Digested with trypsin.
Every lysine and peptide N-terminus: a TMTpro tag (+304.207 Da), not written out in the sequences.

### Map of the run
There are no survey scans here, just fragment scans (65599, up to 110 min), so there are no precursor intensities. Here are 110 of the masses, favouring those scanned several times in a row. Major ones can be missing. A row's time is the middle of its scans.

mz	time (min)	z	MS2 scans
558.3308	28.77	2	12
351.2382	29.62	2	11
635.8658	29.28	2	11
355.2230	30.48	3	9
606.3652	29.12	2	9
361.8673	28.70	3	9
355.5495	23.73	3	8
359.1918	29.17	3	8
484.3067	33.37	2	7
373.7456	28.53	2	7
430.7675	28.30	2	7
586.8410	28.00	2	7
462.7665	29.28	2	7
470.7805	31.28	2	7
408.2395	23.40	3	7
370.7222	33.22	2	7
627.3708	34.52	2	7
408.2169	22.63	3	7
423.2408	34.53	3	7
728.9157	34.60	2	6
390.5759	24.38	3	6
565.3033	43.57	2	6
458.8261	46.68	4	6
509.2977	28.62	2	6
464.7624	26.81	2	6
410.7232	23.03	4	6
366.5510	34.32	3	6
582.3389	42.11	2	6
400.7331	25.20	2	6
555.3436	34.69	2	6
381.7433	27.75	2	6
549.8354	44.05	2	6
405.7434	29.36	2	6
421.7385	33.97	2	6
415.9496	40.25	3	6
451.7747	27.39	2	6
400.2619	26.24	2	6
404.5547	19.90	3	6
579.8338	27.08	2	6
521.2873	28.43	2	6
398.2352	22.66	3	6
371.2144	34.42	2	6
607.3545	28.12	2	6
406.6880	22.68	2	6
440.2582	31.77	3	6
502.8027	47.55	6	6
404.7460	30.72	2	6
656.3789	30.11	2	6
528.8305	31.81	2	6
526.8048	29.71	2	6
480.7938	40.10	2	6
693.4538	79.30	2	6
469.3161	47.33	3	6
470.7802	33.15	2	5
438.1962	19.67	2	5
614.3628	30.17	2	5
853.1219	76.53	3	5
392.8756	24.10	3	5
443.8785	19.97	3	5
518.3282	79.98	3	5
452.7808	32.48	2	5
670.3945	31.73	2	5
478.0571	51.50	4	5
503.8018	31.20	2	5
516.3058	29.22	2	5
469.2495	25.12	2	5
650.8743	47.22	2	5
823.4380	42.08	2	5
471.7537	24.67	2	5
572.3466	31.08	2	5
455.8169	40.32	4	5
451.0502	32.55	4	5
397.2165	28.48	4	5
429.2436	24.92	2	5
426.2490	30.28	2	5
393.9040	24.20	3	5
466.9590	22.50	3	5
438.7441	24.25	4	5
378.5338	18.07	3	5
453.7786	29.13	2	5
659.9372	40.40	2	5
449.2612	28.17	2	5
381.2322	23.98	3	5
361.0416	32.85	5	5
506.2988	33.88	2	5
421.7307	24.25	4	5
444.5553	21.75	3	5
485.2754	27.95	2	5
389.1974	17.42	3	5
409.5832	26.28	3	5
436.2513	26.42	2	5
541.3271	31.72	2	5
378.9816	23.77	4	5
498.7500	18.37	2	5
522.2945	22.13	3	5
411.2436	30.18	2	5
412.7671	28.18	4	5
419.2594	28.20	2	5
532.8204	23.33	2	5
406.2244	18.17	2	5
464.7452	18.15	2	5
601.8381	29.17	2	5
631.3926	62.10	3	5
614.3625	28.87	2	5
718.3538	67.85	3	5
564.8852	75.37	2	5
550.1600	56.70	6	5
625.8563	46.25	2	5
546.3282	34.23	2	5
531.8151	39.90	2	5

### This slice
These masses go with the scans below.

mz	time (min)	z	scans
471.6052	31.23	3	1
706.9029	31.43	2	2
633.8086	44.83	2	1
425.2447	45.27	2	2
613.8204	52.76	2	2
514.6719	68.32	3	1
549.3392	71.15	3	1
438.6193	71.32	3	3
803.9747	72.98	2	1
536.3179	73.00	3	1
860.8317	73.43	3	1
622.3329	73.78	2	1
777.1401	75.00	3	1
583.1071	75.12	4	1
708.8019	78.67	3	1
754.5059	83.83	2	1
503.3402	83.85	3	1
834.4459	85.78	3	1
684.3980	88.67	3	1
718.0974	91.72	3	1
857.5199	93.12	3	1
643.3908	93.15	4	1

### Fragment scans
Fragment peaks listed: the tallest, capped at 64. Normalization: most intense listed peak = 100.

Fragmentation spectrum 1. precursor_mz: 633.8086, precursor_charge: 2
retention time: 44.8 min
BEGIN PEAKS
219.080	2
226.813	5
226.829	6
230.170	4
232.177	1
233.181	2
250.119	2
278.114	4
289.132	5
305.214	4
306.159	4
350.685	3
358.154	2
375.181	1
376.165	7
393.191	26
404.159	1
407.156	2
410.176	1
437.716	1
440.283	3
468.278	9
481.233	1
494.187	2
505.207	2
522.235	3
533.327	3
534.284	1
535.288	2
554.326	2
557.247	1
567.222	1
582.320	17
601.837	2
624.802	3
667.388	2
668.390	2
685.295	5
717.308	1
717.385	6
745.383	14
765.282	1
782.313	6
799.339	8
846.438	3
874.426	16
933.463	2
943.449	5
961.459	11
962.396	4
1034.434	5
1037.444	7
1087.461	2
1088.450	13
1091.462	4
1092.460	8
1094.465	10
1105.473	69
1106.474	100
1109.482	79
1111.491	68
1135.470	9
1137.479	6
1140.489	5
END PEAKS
Top hit: YNYESMR (confidence 99%)
Assigned peaks: y2-NH3 at 289.132, whole tag at 305.214, y2 at 306.159, y3-H2O at 375.181, y3-NH3 at 376.165, y3 at 393.191, int NYE at 407.156, a1 at 440.283, b1 at 468.278, int NYES at 494.187, y4-NH3 at 505.207, y4 at 522.235, a2 at 554.326, b2 at 582.320, parent-H2O++ at 624.802, y5 at 685.295, a3 at 717.385, b3 at 745.383, y6-NH3 at 782.313, y6 at 799.339, b4 at 874.426, a5 at 933.463, b5-H2O at 943.449, b5 at 961.459

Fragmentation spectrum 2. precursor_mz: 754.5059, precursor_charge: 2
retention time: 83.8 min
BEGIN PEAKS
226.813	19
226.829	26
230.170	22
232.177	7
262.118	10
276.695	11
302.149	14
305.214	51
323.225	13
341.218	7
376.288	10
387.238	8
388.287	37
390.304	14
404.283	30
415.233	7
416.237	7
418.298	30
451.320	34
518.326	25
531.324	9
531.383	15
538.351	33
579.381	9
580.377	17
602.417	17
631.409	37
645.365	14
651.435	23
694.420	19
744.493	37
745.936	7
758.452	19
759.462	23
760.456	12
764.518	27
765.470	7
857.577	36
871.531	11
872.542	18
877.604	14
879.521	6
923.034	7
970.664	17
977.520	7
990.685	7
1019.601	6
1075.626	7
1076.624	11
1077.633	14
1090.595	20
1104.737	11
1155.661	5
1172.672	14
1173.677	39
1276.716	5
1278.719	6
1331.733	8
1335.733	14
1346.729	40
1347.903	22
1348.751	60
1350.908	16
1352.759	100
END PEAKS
Top hit: VNLILISK (confidence 99%)
Assigned peaks: whole tag at 305.214, int NLI at 341.218, a1 at 376.288, b1 at 404.283, y1 at 451.320, b2 at 518.326, y2 at 538.351, b3 at 631.409, y3 at 651.435, b4 at 744.493, y4 at 764.518, b5 at 857.577, y5 at 877.604, b6 at 970.664, y6 at 990.685, y7 at 1104.737

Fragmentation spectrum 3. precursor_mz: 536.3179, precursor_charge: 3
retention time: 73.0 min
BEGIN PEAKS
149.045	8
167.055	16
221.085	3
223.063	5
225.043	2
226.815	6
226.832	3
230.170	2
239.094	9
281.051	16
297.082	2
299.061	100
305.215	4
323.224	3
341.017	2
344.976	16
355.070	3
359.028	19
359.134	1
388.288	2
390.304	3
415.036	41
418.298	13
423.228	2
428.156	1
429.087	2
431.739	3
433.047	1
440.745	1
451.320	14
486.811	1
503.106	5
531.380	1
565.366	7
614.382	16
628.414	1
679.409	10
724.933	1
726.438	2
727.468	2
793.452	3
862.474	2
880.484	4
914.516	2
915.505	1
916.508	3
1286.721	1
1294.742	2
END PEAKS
Top hit: IFNNSLYK (confidence 99%)
Assigned peaks: whole tag at 305.215, a1 at 390.304, b1 at 418.298, y1 at 451.320, b2 at 565.366, y2 at 614.382, b3 at 679.409, y3 at 727.468, b4 at 793.452, b5-H2O at 862.474, b5 at 880.484

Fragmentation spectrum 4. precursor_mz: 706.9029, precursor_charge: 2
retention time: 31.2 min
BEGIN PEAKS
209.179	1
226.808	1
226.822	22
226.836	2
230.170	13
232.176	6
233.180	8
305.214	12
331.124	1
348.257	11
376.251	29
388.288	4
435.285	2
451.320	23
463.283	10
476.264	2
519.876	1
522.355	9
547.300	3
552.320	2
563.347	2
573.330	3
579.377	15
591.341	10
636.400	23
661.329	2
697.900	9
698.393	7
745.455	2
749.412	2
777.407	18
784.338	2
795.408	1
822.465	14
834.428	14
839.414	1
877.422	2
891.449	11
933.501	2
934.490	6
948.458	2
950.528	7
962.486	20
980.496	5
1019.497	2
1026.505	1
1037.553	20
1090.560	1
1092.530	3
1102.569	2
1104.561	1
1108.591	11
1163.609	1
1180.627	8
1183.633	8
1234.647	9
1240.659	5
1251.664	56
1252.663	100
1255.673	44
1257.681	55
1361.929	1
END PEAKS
Top hit: ASQDAGGAK (confidence 99%)
Assigned peaks: whole tag at 305.214, int SQD at 331.124, a1 at 348.257, b1 at 376.251, a2 at 435.285, y1 at 451.320, b2 at 463.283, y2 at 522.355, a3 at 563.347, b3-H2O at 573.330, y3 at 579.377, b3 at 591.341, y4 at 636.400, parent-H2O++ at 697.900, parent-NH3++ at 698.393, a5 at 749.412, b5 at 777.407, y6 at 822.465, b6 at 834.428, b7 at 891.449, y7-NH3 at 933.501, a8 at 934.490, y7 at 950.528, b8 at 962.486, y8 at 1037.553

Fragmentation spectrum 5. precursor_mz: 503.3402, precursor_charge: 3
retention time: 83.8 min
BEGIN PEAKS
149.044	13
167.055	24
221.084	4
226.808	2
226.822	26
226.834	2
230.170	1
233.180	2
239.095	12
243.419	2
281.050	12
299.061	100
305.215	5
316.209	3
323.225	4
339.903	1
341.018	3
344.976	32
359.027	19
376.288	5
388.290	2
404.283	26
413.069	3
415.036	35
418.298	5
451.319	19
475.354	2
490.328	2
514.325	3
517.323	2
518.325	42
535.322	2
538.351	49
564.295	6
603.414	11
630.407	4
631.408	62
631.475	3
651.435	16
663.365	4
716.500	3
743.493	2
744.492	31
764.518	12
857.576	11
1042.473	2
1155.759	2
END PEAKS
The same neutral mass as scan 2, in a different charge state and at about the same time. Recurring here: scan 2's b2, b3, b4, b5, y1, y2, y3 and y4.
Top hit: VNLILISK (confidence 99%)
Assigned peaks: whole tag at 305.215, a1 at 376.288, b1 at 404.283, y1 at 451.319, a2 at 490.328, b2 at 518.325, y2 at 538.351, a3 at 603.414, b3 at 631.408, y3 at 651.435, a4 at 716.500, b4 at 744.492, y4 at 764.518, b5 at 857.576

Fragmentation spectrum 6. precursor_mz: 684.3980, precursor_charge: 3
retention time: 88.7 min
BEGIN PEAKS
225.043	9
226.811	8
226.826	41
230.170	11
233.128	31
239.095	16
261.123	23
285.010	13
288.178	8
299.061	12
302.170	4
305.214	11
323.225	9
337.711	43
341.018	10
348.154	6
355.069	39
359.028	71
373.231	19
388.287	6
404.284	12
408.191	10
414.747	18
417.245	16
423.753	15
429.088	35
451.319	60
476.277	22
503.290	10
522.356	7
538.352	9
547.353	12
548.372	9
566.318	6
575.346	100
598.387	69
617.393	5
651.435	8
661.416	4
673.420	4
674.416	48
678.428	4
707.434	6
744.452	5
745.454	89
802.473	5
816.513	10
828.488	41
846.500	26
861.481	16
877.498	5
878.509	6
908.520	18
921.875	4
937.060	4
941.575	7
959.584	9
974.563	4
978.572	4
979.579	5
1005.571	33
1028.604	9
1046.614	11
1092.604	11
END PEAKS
Top hit: GNVVATLSPYFFK (confidence 99%)
Assigned peaks: int PY-CO at 233.128, int PY at 261.123, int TLS at 302.170, whole tag at 305.214, int SPY at 348.154, y3++ at 373.231, int PYF at 408.191, y1 at 451.319, b2 at 476.277, y5++ at 503.290, a3 at 547.353, b3 at 575.346, y2 at 598.387, b4 at 674.416, b5 at 745.454, b6-H2O at 828.488, b6 at 846.500, y4 at 908.520, b7-H2O at 941.575, b7 at 959.584, y5 at 1005.571, b8-H2O at 1028.604, b8 at 1046.614, y6 at 1092.604

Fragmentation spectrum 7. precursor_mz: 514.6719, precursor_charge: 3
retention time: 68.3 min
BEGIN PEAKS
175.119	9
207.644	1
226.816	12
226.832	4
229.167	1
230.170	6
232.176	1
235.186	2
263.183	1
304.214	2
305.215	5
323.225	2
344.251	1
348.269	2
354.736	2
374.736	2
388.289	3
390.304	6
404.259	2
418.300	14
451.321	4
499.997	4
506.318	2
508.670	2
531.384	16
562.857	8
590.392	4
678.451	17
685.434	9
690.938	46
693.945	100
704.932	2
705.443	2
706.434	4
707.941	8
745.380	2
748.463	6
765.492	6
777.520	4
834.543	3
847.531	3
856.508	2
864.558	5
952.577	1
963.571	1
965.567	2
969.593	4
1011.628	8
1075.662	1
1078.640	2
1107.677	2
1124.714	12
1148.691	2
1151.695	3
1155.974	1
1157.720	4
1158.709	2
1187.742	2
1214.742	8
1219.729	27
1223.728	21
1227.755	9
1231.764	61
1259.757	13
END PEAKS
Top hit: ILFVGTKR (confidence 99%)
Assigned peaks: y1 at 175.119, y2++ at 304.214, whole tag at 305.215, y3++ at 354.736, y4-NH3++ at 374.736, a1 at 390.304, b1 at 418.300, y6++ at 506.318, parent-H2O+++ at 508.670, b2 at 531.384, y7++ at 562.857, y2-NH3 at 590.392, b3 at 678.451, y4-NH3 at 748.463, y4 at 765.492, b4 at 777.520, b5 at 834.543, y5-NH3 at 847.531, y5 at 864.558, y6 at 1011.628, y7-NH3 at 1107.677, y7 at 1124.714

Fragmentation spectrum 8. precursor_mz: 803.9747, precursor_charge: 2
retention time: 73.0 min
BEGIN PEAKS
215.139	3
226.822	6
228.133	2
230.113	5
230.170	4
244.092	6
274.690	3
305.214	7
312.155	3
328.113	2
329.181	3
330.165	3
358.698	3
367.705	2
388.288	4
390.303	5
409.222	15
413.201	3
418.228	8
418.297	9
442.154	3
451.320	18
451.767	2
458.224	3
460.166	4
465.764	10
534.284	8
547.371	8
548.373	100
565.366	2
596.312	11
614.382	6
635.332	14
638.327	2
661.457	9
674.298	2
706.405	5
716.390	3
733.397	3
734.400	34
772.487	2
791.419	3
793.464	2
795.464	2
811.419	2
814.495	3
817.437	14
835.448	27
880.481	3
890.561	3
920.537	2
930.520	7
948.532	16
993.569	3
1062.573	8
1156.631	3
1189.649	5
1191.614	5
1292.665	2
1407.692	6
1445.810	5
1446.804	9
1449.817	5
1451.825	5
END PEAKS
Same neutral mass as scan 3, in a different charge state and at about the same time. Shared peaks include scan 3's b1, b2, b5, y1 and y2.
Top hit: IFNNSLYK (confidence 90%)
Assigned peaks: whole tag at 305.214, a1 at 390.303, b1 at 418.297, y1 at 451.320, b2 at 565.366, y2 at 614.382, parent-NH3++ at 795.464, y4 at 814.495, b5 at 880.481, b6 at 993.569, b7 at 1156.631, y7 at 1189.649
Likely co-fragmented peptide: GGDTVTLNETDLTQIPK/3 at m/z 804.12, with b3 at 534.284, y2 at 548.373, b4 at 635.332, y3 at 661.457, b5 at 734.400, b6 at 835.448, y5 at 890.561, b7 at 948.532, b8 at 1062.573, b9 at 1191.614, b10 at 1292.665, b11 at 1407.692

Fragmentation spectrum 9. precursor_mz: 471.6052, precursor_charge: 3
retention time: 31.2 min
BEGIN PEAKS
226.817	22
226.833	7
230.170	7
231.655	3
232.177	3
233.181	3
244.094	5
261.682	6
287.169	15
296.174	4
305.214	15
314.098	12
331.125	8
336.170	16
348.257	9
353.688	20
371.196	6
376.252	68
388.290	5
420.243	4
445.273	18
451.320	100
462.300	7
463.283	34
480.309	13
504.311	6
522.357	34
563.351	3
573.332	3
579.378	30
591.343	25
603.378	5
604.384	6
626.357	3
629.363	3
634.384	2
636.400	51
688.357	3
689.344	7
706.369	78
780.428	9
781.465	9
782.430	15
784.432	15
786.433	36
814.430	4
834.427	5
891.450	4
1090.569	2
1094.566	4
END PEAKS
The same neutral mass as scan 4, at another charge and at about the same time. Shared peaks include that scan's b2, b3, b6, b7, y1, y2, y3 and y4.
Top hit: ASQDAGGAK (confidence 99%)
Assigned peaks: int QD at 244.094, y2++ at 261.682, whole tag at 305.214, int SQD at 331.125, a1 at 348.257, b1 at 376.252, b2-H2O at 445.273, y1 at 451.320, b2 at 463.283, y2 at 522.357, a3 at 563.351, b3-H2O at 573.332, y3 at 579.378, b3 at 591.343, y4 at 636.400, b4-H2O at 688.357, b4-NH3 at 689.344, b4 at 706.369, b6 at 834.427, b7 at 891.450

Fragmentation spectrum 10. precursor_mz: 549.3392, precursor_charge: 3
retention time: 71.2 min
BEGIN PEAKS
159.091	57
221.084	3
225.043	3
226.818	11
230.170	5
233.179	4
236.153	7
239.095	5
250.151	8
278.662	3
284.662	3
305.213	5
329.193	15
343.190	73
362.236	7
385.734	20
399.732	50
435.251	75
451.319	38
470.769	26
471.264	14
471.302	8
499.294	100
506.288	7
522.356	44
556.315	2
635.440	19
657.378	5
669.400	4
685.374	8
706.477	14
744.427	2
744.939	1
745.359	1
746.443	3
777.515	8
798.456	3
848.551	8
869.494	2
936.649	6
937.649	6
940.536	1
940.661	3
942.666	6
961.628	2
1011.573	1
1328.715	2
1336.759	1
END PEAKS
Top hit: GHWLAAALAK (confidence 99%)
Assigned peaks: immonium W at 159.091, b2++ at 250.151, whole tag at 305.213, b3++ at 343.190, b1 at 362.236, b4++ at 399.732, b5++ at 435.251, y1 at 451.319, b6++ at 470.769, a2 at 471.302, b2 at 499.294, b7++ at 506.288, y2 at 522.356, y3 at 635.440, a3 at 657.378, b3 at 685.374, y4 at 706.477, y5 at 777.515, b4 at 798.456, y6 at 848.551, b5 at 869.494, b6 at 940.536, y7 at 961.628, b7 at 1011.573

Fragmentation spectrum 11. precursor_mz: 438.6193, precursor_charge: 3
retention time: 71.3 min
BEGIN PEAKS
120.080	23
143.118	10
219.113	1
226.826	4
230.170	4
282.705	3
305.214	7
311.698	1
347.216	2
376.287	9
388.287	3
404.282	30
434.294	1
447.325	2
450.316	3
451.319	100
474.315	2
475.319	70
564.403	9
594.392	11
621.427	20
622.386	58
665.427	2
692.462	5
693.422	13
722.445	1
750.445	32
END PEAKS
Top hit: VAFAGLK (confidence 99%)
Assigned peaks: immonium F at 120.080, int AF at 219.113, y2++ at 282.705, whole tag at 305.214, a1 at 376.287, b1 at 404.282, y1-NH3 at 434.294, a2 at 447.325, y1 at 451.319, b2 at 475.319, y2 at 564.403, a3 at 594.392, y3 at 621.427, b3 at 622.386, a4 at 665.427, y4 at 692.462, b4 at 693.422, b5 at 750.445

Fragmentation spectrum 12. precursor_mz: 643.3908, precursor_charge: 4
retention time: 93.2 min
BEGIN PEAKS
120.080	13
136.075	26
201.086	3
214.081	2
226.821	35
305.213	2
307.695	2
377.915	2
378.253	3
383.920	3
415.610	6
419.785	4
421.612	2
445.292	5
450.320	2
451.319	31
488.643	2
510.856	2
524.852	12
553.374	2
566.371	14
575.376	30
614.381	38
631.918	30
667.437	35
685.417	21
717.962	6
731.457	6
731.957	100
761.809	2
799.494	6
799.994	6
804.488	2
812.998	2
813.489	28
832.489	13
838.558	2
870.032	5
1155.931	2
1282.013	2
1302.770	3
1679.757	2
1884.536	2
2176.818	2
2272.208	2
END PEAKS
Top hit: KTPLTLAEYLFAYK (confidence 99%)
Assigned peaks: immonium F at 120.080, immonium Y at 136.075, int AE at 201.086, whole tag at 305.213, y2++ at 307.695, b2++ at 419.785, y1 at 451.319, b4++ at 524.852, b5-H2O++ at 566.371, b5++ at 575.376, y2 at 614.381, b6++ at 631.918, b7++ at 667.437, y3 at 685.417, b8++ at 731.957, b9-H2O++ at 804.488, b9++ at 813.489, y4 at 832.489, b2 at 838.558, b10++ at 870.032

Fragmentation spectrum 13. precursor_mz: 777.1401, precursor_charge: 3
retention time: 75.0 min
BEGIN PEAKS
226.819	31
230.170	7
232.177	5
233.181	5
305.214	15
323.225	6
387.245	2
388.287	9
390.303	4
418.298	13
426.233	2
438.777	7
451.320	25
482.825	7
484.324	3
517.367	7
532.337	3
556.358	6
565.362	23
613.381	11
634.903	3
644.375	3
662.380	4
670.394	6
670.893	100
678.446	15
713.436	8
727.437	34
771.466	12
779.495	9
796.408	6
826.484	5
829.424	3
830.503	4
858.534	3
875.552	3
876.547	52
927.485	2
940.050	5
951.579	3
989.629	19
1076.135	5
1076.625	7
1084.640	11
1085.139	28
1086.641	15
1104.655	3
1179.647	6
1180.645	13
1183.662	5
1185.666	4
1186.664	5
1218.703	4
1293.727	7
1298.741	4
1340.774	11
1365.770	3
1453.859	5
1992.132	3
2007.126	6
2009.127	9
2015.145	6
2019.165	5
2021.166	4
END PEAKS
Top hit: LNKFNDLPTLNK (confidence 99%)
Assigned peaks: whole tag at 305.214, a1 at 390.303, b1 at 418.298, int PTLN at 426.233, y5++ at 438.777, y1 at 451.320, b3++ at 482.825, b2 at 532.337, b4++ at 556.358, y2 at 565.362, b5++ at 613.381, b6-NH3++ at 662.380, b6++ at 670.893, y3 at 678.446, b7++ at 727.437, parent-NH3+++ at 771.466, y4 at 779.495, b9++ at 826.484, y5-H2O at 858.534, y5 at 876.547, b11++ at 940.050, y6 at 989.629, y7-H2O at 1086.641, y7 at 1104.655, y8 at 1218.703, b6 at 1340.774, y9 at 1365.770, b7 at 1453.859

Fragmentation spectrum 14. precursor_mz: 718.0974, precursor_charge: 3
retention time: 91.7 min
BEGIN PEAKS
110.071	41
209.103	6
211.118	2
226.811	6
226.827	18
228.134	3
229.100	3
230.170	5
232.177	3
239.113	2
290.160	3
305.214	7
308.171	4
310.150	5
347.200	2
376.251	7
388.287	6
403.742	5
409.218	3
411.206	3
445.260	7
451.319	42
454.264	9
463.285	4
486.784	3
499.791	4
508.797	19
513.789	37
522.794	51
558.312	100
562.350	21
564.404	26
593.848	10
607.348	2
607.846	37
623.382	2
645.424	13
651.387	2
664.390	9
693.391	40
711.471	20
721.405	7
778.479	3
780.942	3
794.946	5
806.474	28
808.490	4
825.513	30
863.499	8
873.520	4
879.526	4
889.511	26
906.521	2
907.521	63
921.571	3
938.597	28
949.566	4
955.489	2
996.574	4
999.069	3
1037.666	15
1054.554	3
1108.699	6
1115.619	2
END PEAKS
Top hit: ASVMLTHAVLNFLK (confidence 99%)
Assigned peaks: immonium H at 110.071, int HA at 209.103, int TH-CO at 211.118, int LN at 228.134, int TH at 239.113, whole tag at 305.214, int HAV at 308.171, int THA at 310.150, b1 at 376.251, int THAV at 409.218, y1 at 451.319, b2 at 463.285, b7-H2O++ at 513.789, b7++ at 522.794, b8++ at 558.312, b3 at 562.350, y2 at 564.404, b9++ at 607.846, y8++ at 623.382, b10++ at 664.390, b4 at 693.391, y3 at 711.471, b11++ at 721.405, a5 at 778.479, b12++ at 794.946, b5 at 806.474, y4-NH3 at 808.490, y4 at 825.513, a6 at 879.526, b6-H2O at 889.511, b6 at 907.521, y5-NH3 at 921.571, y5 at 938.597, y6 at 1037.666, y7 at 1108.699, b8 at 1115.619

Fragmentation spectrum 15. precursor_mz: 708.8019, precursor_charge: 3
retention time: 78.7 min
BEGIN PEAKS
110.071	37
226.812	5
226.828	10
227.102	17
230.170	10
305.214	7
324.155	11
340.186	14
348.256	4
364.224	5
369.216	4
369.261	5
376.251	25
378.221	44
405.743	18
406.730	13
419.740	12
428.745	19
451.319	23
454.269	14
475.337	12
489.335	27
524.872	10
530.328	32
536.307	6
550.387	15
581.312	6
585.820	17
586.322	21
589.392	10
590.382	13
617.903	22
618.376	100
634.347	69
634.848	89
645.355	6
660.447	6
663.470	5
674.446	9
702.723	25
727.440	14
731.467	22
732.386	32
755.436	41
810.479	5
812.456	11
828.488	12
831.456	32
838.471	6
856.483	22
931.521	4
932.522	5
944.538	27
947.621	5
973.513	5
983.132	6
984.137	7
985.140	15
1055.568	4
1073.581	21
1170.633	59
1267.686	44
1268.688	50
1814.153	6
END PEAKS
Top hit: KVIVEGINLVK (confidence 90%)
Assigned peaks: whole tag at 305.214, b1++ at 369.261, y1 at 451.319, b3++ at 475.337, b4++ at 524.872, y2 at 550.387, b5++ at 589.392, b6++ at 617.903, y3 at 663.470, b7++ at 674.446, b8++ at 731.467, y6 at 947.621

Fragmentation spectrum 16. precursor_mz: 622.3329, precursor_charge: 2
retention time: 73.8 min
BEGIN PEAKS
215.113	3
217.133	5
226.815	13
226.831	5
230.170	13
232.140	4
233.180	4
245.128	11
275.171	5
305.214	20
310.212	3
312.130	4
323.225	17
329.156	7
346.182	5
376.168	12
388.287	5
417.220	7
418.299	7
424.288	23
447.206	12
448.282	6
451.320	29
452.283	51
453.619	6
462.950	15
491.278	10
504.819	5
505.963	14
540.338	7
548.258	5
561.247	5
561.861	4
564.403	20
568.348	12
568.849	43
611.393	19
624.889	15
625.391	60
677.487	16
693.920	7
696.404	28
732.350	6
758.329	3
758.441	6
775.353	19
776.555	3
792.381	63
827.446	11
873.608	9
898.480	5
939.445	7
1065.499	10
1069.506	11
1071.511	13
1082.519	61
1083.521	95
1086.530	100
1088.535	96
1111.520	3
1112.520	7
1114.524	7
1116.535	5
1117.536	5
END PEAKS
Top hit: FPFMANGR (confidence 99%)
Assigned peaks: y2-NH3 at 215.113, y2 at 232.140, whole tag at 305.214, y3-NH3 at 329.156, y3 at 346.182, int PFM at 376.168, y4 at 417.220, a1 at 424.288, int PFMA at 447.206, b1 at 452.283, y5 at 548.258, int PFMAN at 561.247, b3 at 696.404, y7-NH3 at 775.353, y7 at 792.381, b4 at 827.446, b5 at 898.480

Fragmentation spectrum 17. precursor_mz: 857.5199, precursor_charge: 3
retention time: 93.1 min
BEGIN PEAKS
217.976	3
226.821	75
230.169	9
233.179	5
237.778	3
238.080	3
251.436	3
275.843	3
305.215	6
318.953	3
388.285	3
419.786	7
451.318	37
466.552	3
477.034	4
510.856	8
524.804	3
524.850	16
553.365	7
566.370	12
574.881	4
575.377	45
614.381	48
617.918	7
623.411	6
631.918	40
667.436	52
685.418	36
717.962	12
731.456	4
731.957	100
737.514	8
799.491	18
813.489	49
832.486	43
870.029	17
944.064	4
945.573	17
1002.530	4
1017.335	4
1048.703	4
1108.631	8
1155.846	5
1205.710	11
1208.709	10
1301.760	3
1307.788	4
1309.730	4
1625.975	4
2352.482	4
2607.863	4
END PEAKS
Same neutral mass as scan 12, in a different charge state and at about the same time. Shared peaks include that scan's b7++, b8++, b9++, b10++, y1, y2, y3 and y4.
Top hit: KTPLTLAEYLFAYK (confidence 99%)
Assigned peaks: whole tag at 305.215, b2++ at 419.786, y1 at 451.318, b4++ at 524.850, b5-H2O++ at 566.370, b5++ at 575.377, y2 at 614.381, b6++ at 631.918, b7++ at 667.436, y3 at 685.418, b8++ at 731.957, b1 at 737.514, b9++ at 813.489, y4 at 832.486, b10++ at 870.029, y5 at 945.573, b4 at 1048.703, y6 at 1108.631, b9 at 1625.975

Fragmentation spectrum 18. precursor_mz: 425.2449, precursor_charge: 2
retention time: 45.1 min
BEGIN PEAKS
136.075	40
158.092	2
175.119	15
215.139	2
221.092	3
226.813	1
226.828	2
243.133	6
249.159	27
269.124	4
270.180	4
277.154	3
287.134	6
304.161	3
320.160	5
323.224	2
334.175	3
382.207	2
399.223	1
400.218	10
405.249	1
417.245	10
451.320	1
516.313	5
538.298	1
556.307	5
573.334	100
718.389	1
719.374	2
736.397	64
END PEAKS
Top hit: unknown

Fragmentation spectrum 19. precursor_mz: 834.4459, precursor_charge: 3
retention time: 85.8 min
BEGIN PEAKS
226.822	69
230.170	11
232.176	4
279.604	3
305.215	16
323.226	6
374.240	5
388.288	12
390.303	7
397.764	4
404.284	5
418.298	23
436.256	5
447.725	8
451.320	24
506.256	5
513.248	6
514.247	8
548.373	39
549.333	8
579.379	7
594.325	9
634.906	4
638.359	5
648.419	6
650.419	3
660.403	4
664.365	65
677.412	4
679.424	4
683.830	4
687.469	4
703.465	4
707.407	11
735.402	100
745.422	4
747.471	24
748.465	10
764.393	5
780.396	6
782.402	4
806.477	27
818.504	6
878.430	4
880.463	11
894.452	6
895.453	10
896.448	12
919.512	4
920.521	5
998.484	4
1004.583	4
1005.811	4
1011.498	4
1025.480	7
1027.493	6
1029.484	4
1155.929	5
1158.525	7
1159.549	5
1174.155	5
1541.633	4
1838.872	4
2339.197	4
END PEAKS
Top hit: WFAGNMQSTGLWAPAQK (confidence 90%)
Assigned peaks: whole tag at 305.215, y4++ at 374.240, y1 at 451.320, y2 at 579.379, b2 at 638.359, y3 at 650.419, y4 at 747.471, y5 at 818.504, b5 at 880.463, y6 at 1004.583, b6 at 1011.498

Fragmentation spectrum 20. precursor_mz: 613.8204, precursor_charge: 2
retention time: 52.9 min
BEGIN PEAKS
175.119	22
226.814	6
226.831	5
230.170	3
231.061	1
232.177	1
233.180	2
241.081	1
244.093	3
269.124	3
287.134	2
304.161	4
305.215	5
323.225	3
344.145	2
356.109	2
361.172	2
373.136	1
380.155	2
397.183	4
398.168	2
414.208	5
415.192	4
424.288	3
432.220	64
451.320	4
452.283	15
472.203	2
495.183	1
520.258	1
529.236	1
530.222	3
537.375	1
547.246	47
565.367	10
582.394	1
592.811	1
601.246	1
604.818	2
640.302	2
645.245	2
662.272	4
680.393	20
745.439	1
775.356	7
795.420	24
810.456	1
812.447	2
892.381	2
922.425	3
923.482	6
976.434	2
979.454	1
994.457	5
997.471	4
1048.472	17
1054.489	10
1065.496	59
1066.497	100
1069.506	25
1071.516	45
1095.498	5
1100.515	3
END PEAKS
Top hit: FLDDQER (confidence 99%)
Assigned peaks: y1 at 175.119, int DD at 231.061, int DQ at 244.093, y2-NH3 at 287.134, y2 at 304.161, whole tag at 305.215, int LDD at 344.145, int DQE at 373.136, y3-H2O at 414.208, y3-NH3 at 415.192, a1 at 424.288, y3 at 432.220, b1 at 452.283, int LDDQ at 472.203, y4-H2O at 529.236, y4-NH3 at 530.222, a2 at 537.375, y4 at 547.246, b2 at 565.367, parent-H2O++ at 604.818, y5-NH3 at 645.245, y5 at 662.272, b3 at 680.393, y6 at 775.356, b4 at 795.420, b5 at 923.482

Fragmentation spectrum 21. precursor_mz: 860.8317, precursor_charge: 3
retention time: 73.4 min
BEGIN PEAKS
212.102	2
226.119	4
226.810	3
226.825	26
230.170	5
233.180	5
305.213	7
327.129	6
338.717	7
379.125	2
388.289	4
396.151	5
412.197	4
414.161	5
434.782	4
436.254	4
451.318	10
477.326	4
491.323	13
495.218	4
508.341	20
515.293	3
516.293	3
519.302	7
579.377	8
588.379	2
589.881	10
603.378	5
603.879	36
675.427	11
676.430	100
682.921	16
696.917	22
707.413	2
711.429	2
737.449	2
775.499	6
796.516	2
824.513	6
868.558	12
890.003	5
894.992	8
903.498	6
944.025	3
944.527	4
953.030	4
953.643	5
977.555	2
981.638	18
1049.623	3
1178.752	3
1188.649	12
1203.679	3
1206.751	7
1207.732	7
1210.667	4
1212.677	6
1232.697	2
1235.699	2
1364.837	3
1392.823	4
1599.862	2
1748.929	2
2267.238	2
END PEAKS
Top hit: MKLPQWPNDSVPAGK (confidence 99%)
Assigned peaks: int PN at 212.102, int PQ at 226.119, whole tag at 305.213, int PND at 327.129, y4++ at 338.717, int PQW at 412.197, int PNDS at 414.161, b2++ at 434.782, b1 at 436.254, y1 at 451.318, b3++ at 491.323, y2 at 508.341, y3 at 579.377, b5++ at 603.879, y4 at 676.430, b6++ at 696.917, y5 at 775.499, b2 at 868.558, b10++ at 903.498, b11-H2O++ at 944.025, b11-H2O++ 13C at 944.527, b11++ at 953.030, a3 at 953.643, y7 at 977.555, b3 at 981.638, a5 at 1178.752, y9 at 1188.649, b5 at 1206.751, a6 at 1364.837, b6 at 1392.823

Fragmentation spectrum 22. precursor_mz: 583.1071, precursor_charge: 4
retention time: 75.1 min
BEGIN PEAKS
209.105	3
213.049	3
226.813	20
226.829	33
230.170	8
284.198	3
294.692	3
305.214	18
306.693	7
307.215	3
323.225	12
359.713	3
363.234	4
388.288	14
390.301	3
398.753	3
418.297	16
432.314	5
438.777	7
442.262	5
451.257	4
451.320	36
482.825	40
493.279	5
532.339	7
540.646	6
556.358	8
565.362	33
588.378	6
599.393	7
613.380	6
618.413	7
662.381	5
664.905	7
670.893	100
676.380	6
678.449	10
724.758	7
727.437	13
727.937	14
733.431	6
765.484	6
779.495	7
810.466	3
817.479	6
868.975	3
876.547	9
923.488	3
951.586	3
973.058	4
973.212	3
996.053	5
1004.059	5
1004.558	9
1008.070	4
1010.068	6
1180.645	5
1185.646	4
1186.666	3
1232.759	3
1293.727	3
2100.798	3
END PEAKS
The same neutral mass as scan 13, in a different charge state and at about the same time. Shared peaks include that scan's b6++, b7++, y1, y2, y3, y4, y5 and y5++.
Top hit: LNKFNDLPTLNK (confidence 99%)
Assigned peaks: whole tag at 305.214, a1 at 390.301, b1 at 418.297, y5++ at 438.777, y1 at 451.320, b3++ at 482.825, b2 at 532.339, b4++ at 556.358, y2 at 565.362, b5++ at 613.380, b6-NH3++ at 662.381, b6++ at 670.893, y3 at 678.449, b7++ at 727.437, b7++ 13C at 727.937, y4 at 779.495, b9-H2O++ at 817.479, y5 at 876.547

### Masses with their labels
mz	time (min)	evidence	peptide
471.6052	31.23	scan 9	ASQDAGGAK
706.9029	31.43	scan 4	ASQDAGGAK
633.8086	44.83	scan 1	YNYESMR
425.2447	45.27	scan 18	unknown
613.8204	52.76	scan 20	FLDDQER
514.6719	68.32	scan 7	ILFVGTKR
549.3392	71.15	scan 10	GHWLAAALAK
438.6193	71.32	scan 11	VAFAGLK
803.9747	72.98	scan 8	IFNNSLYK
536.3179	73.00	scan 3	IFNNSLYK
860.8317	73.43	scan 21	MKLPQWPNDSVPAGK
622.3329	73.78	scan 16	FPFMANGR
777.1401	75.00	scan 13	LNKFNDLPTLNK
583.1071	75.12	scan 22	LNKFNDLPTLNK
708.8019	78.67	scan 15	KVIVEGINLVK
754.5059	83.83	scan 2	VNLILISK
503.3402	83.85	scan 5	VNLILISK
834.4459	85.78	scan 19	WFAGNMQSTGLWAPAQK
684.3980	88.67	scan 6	GNVVATLSPYFFK
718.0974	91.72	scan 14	ASVMLTHAVLNFLK
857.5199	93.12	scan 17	KTPLTLAEYLFAYK
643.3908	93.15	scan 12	KTPLTLAEYLFAYK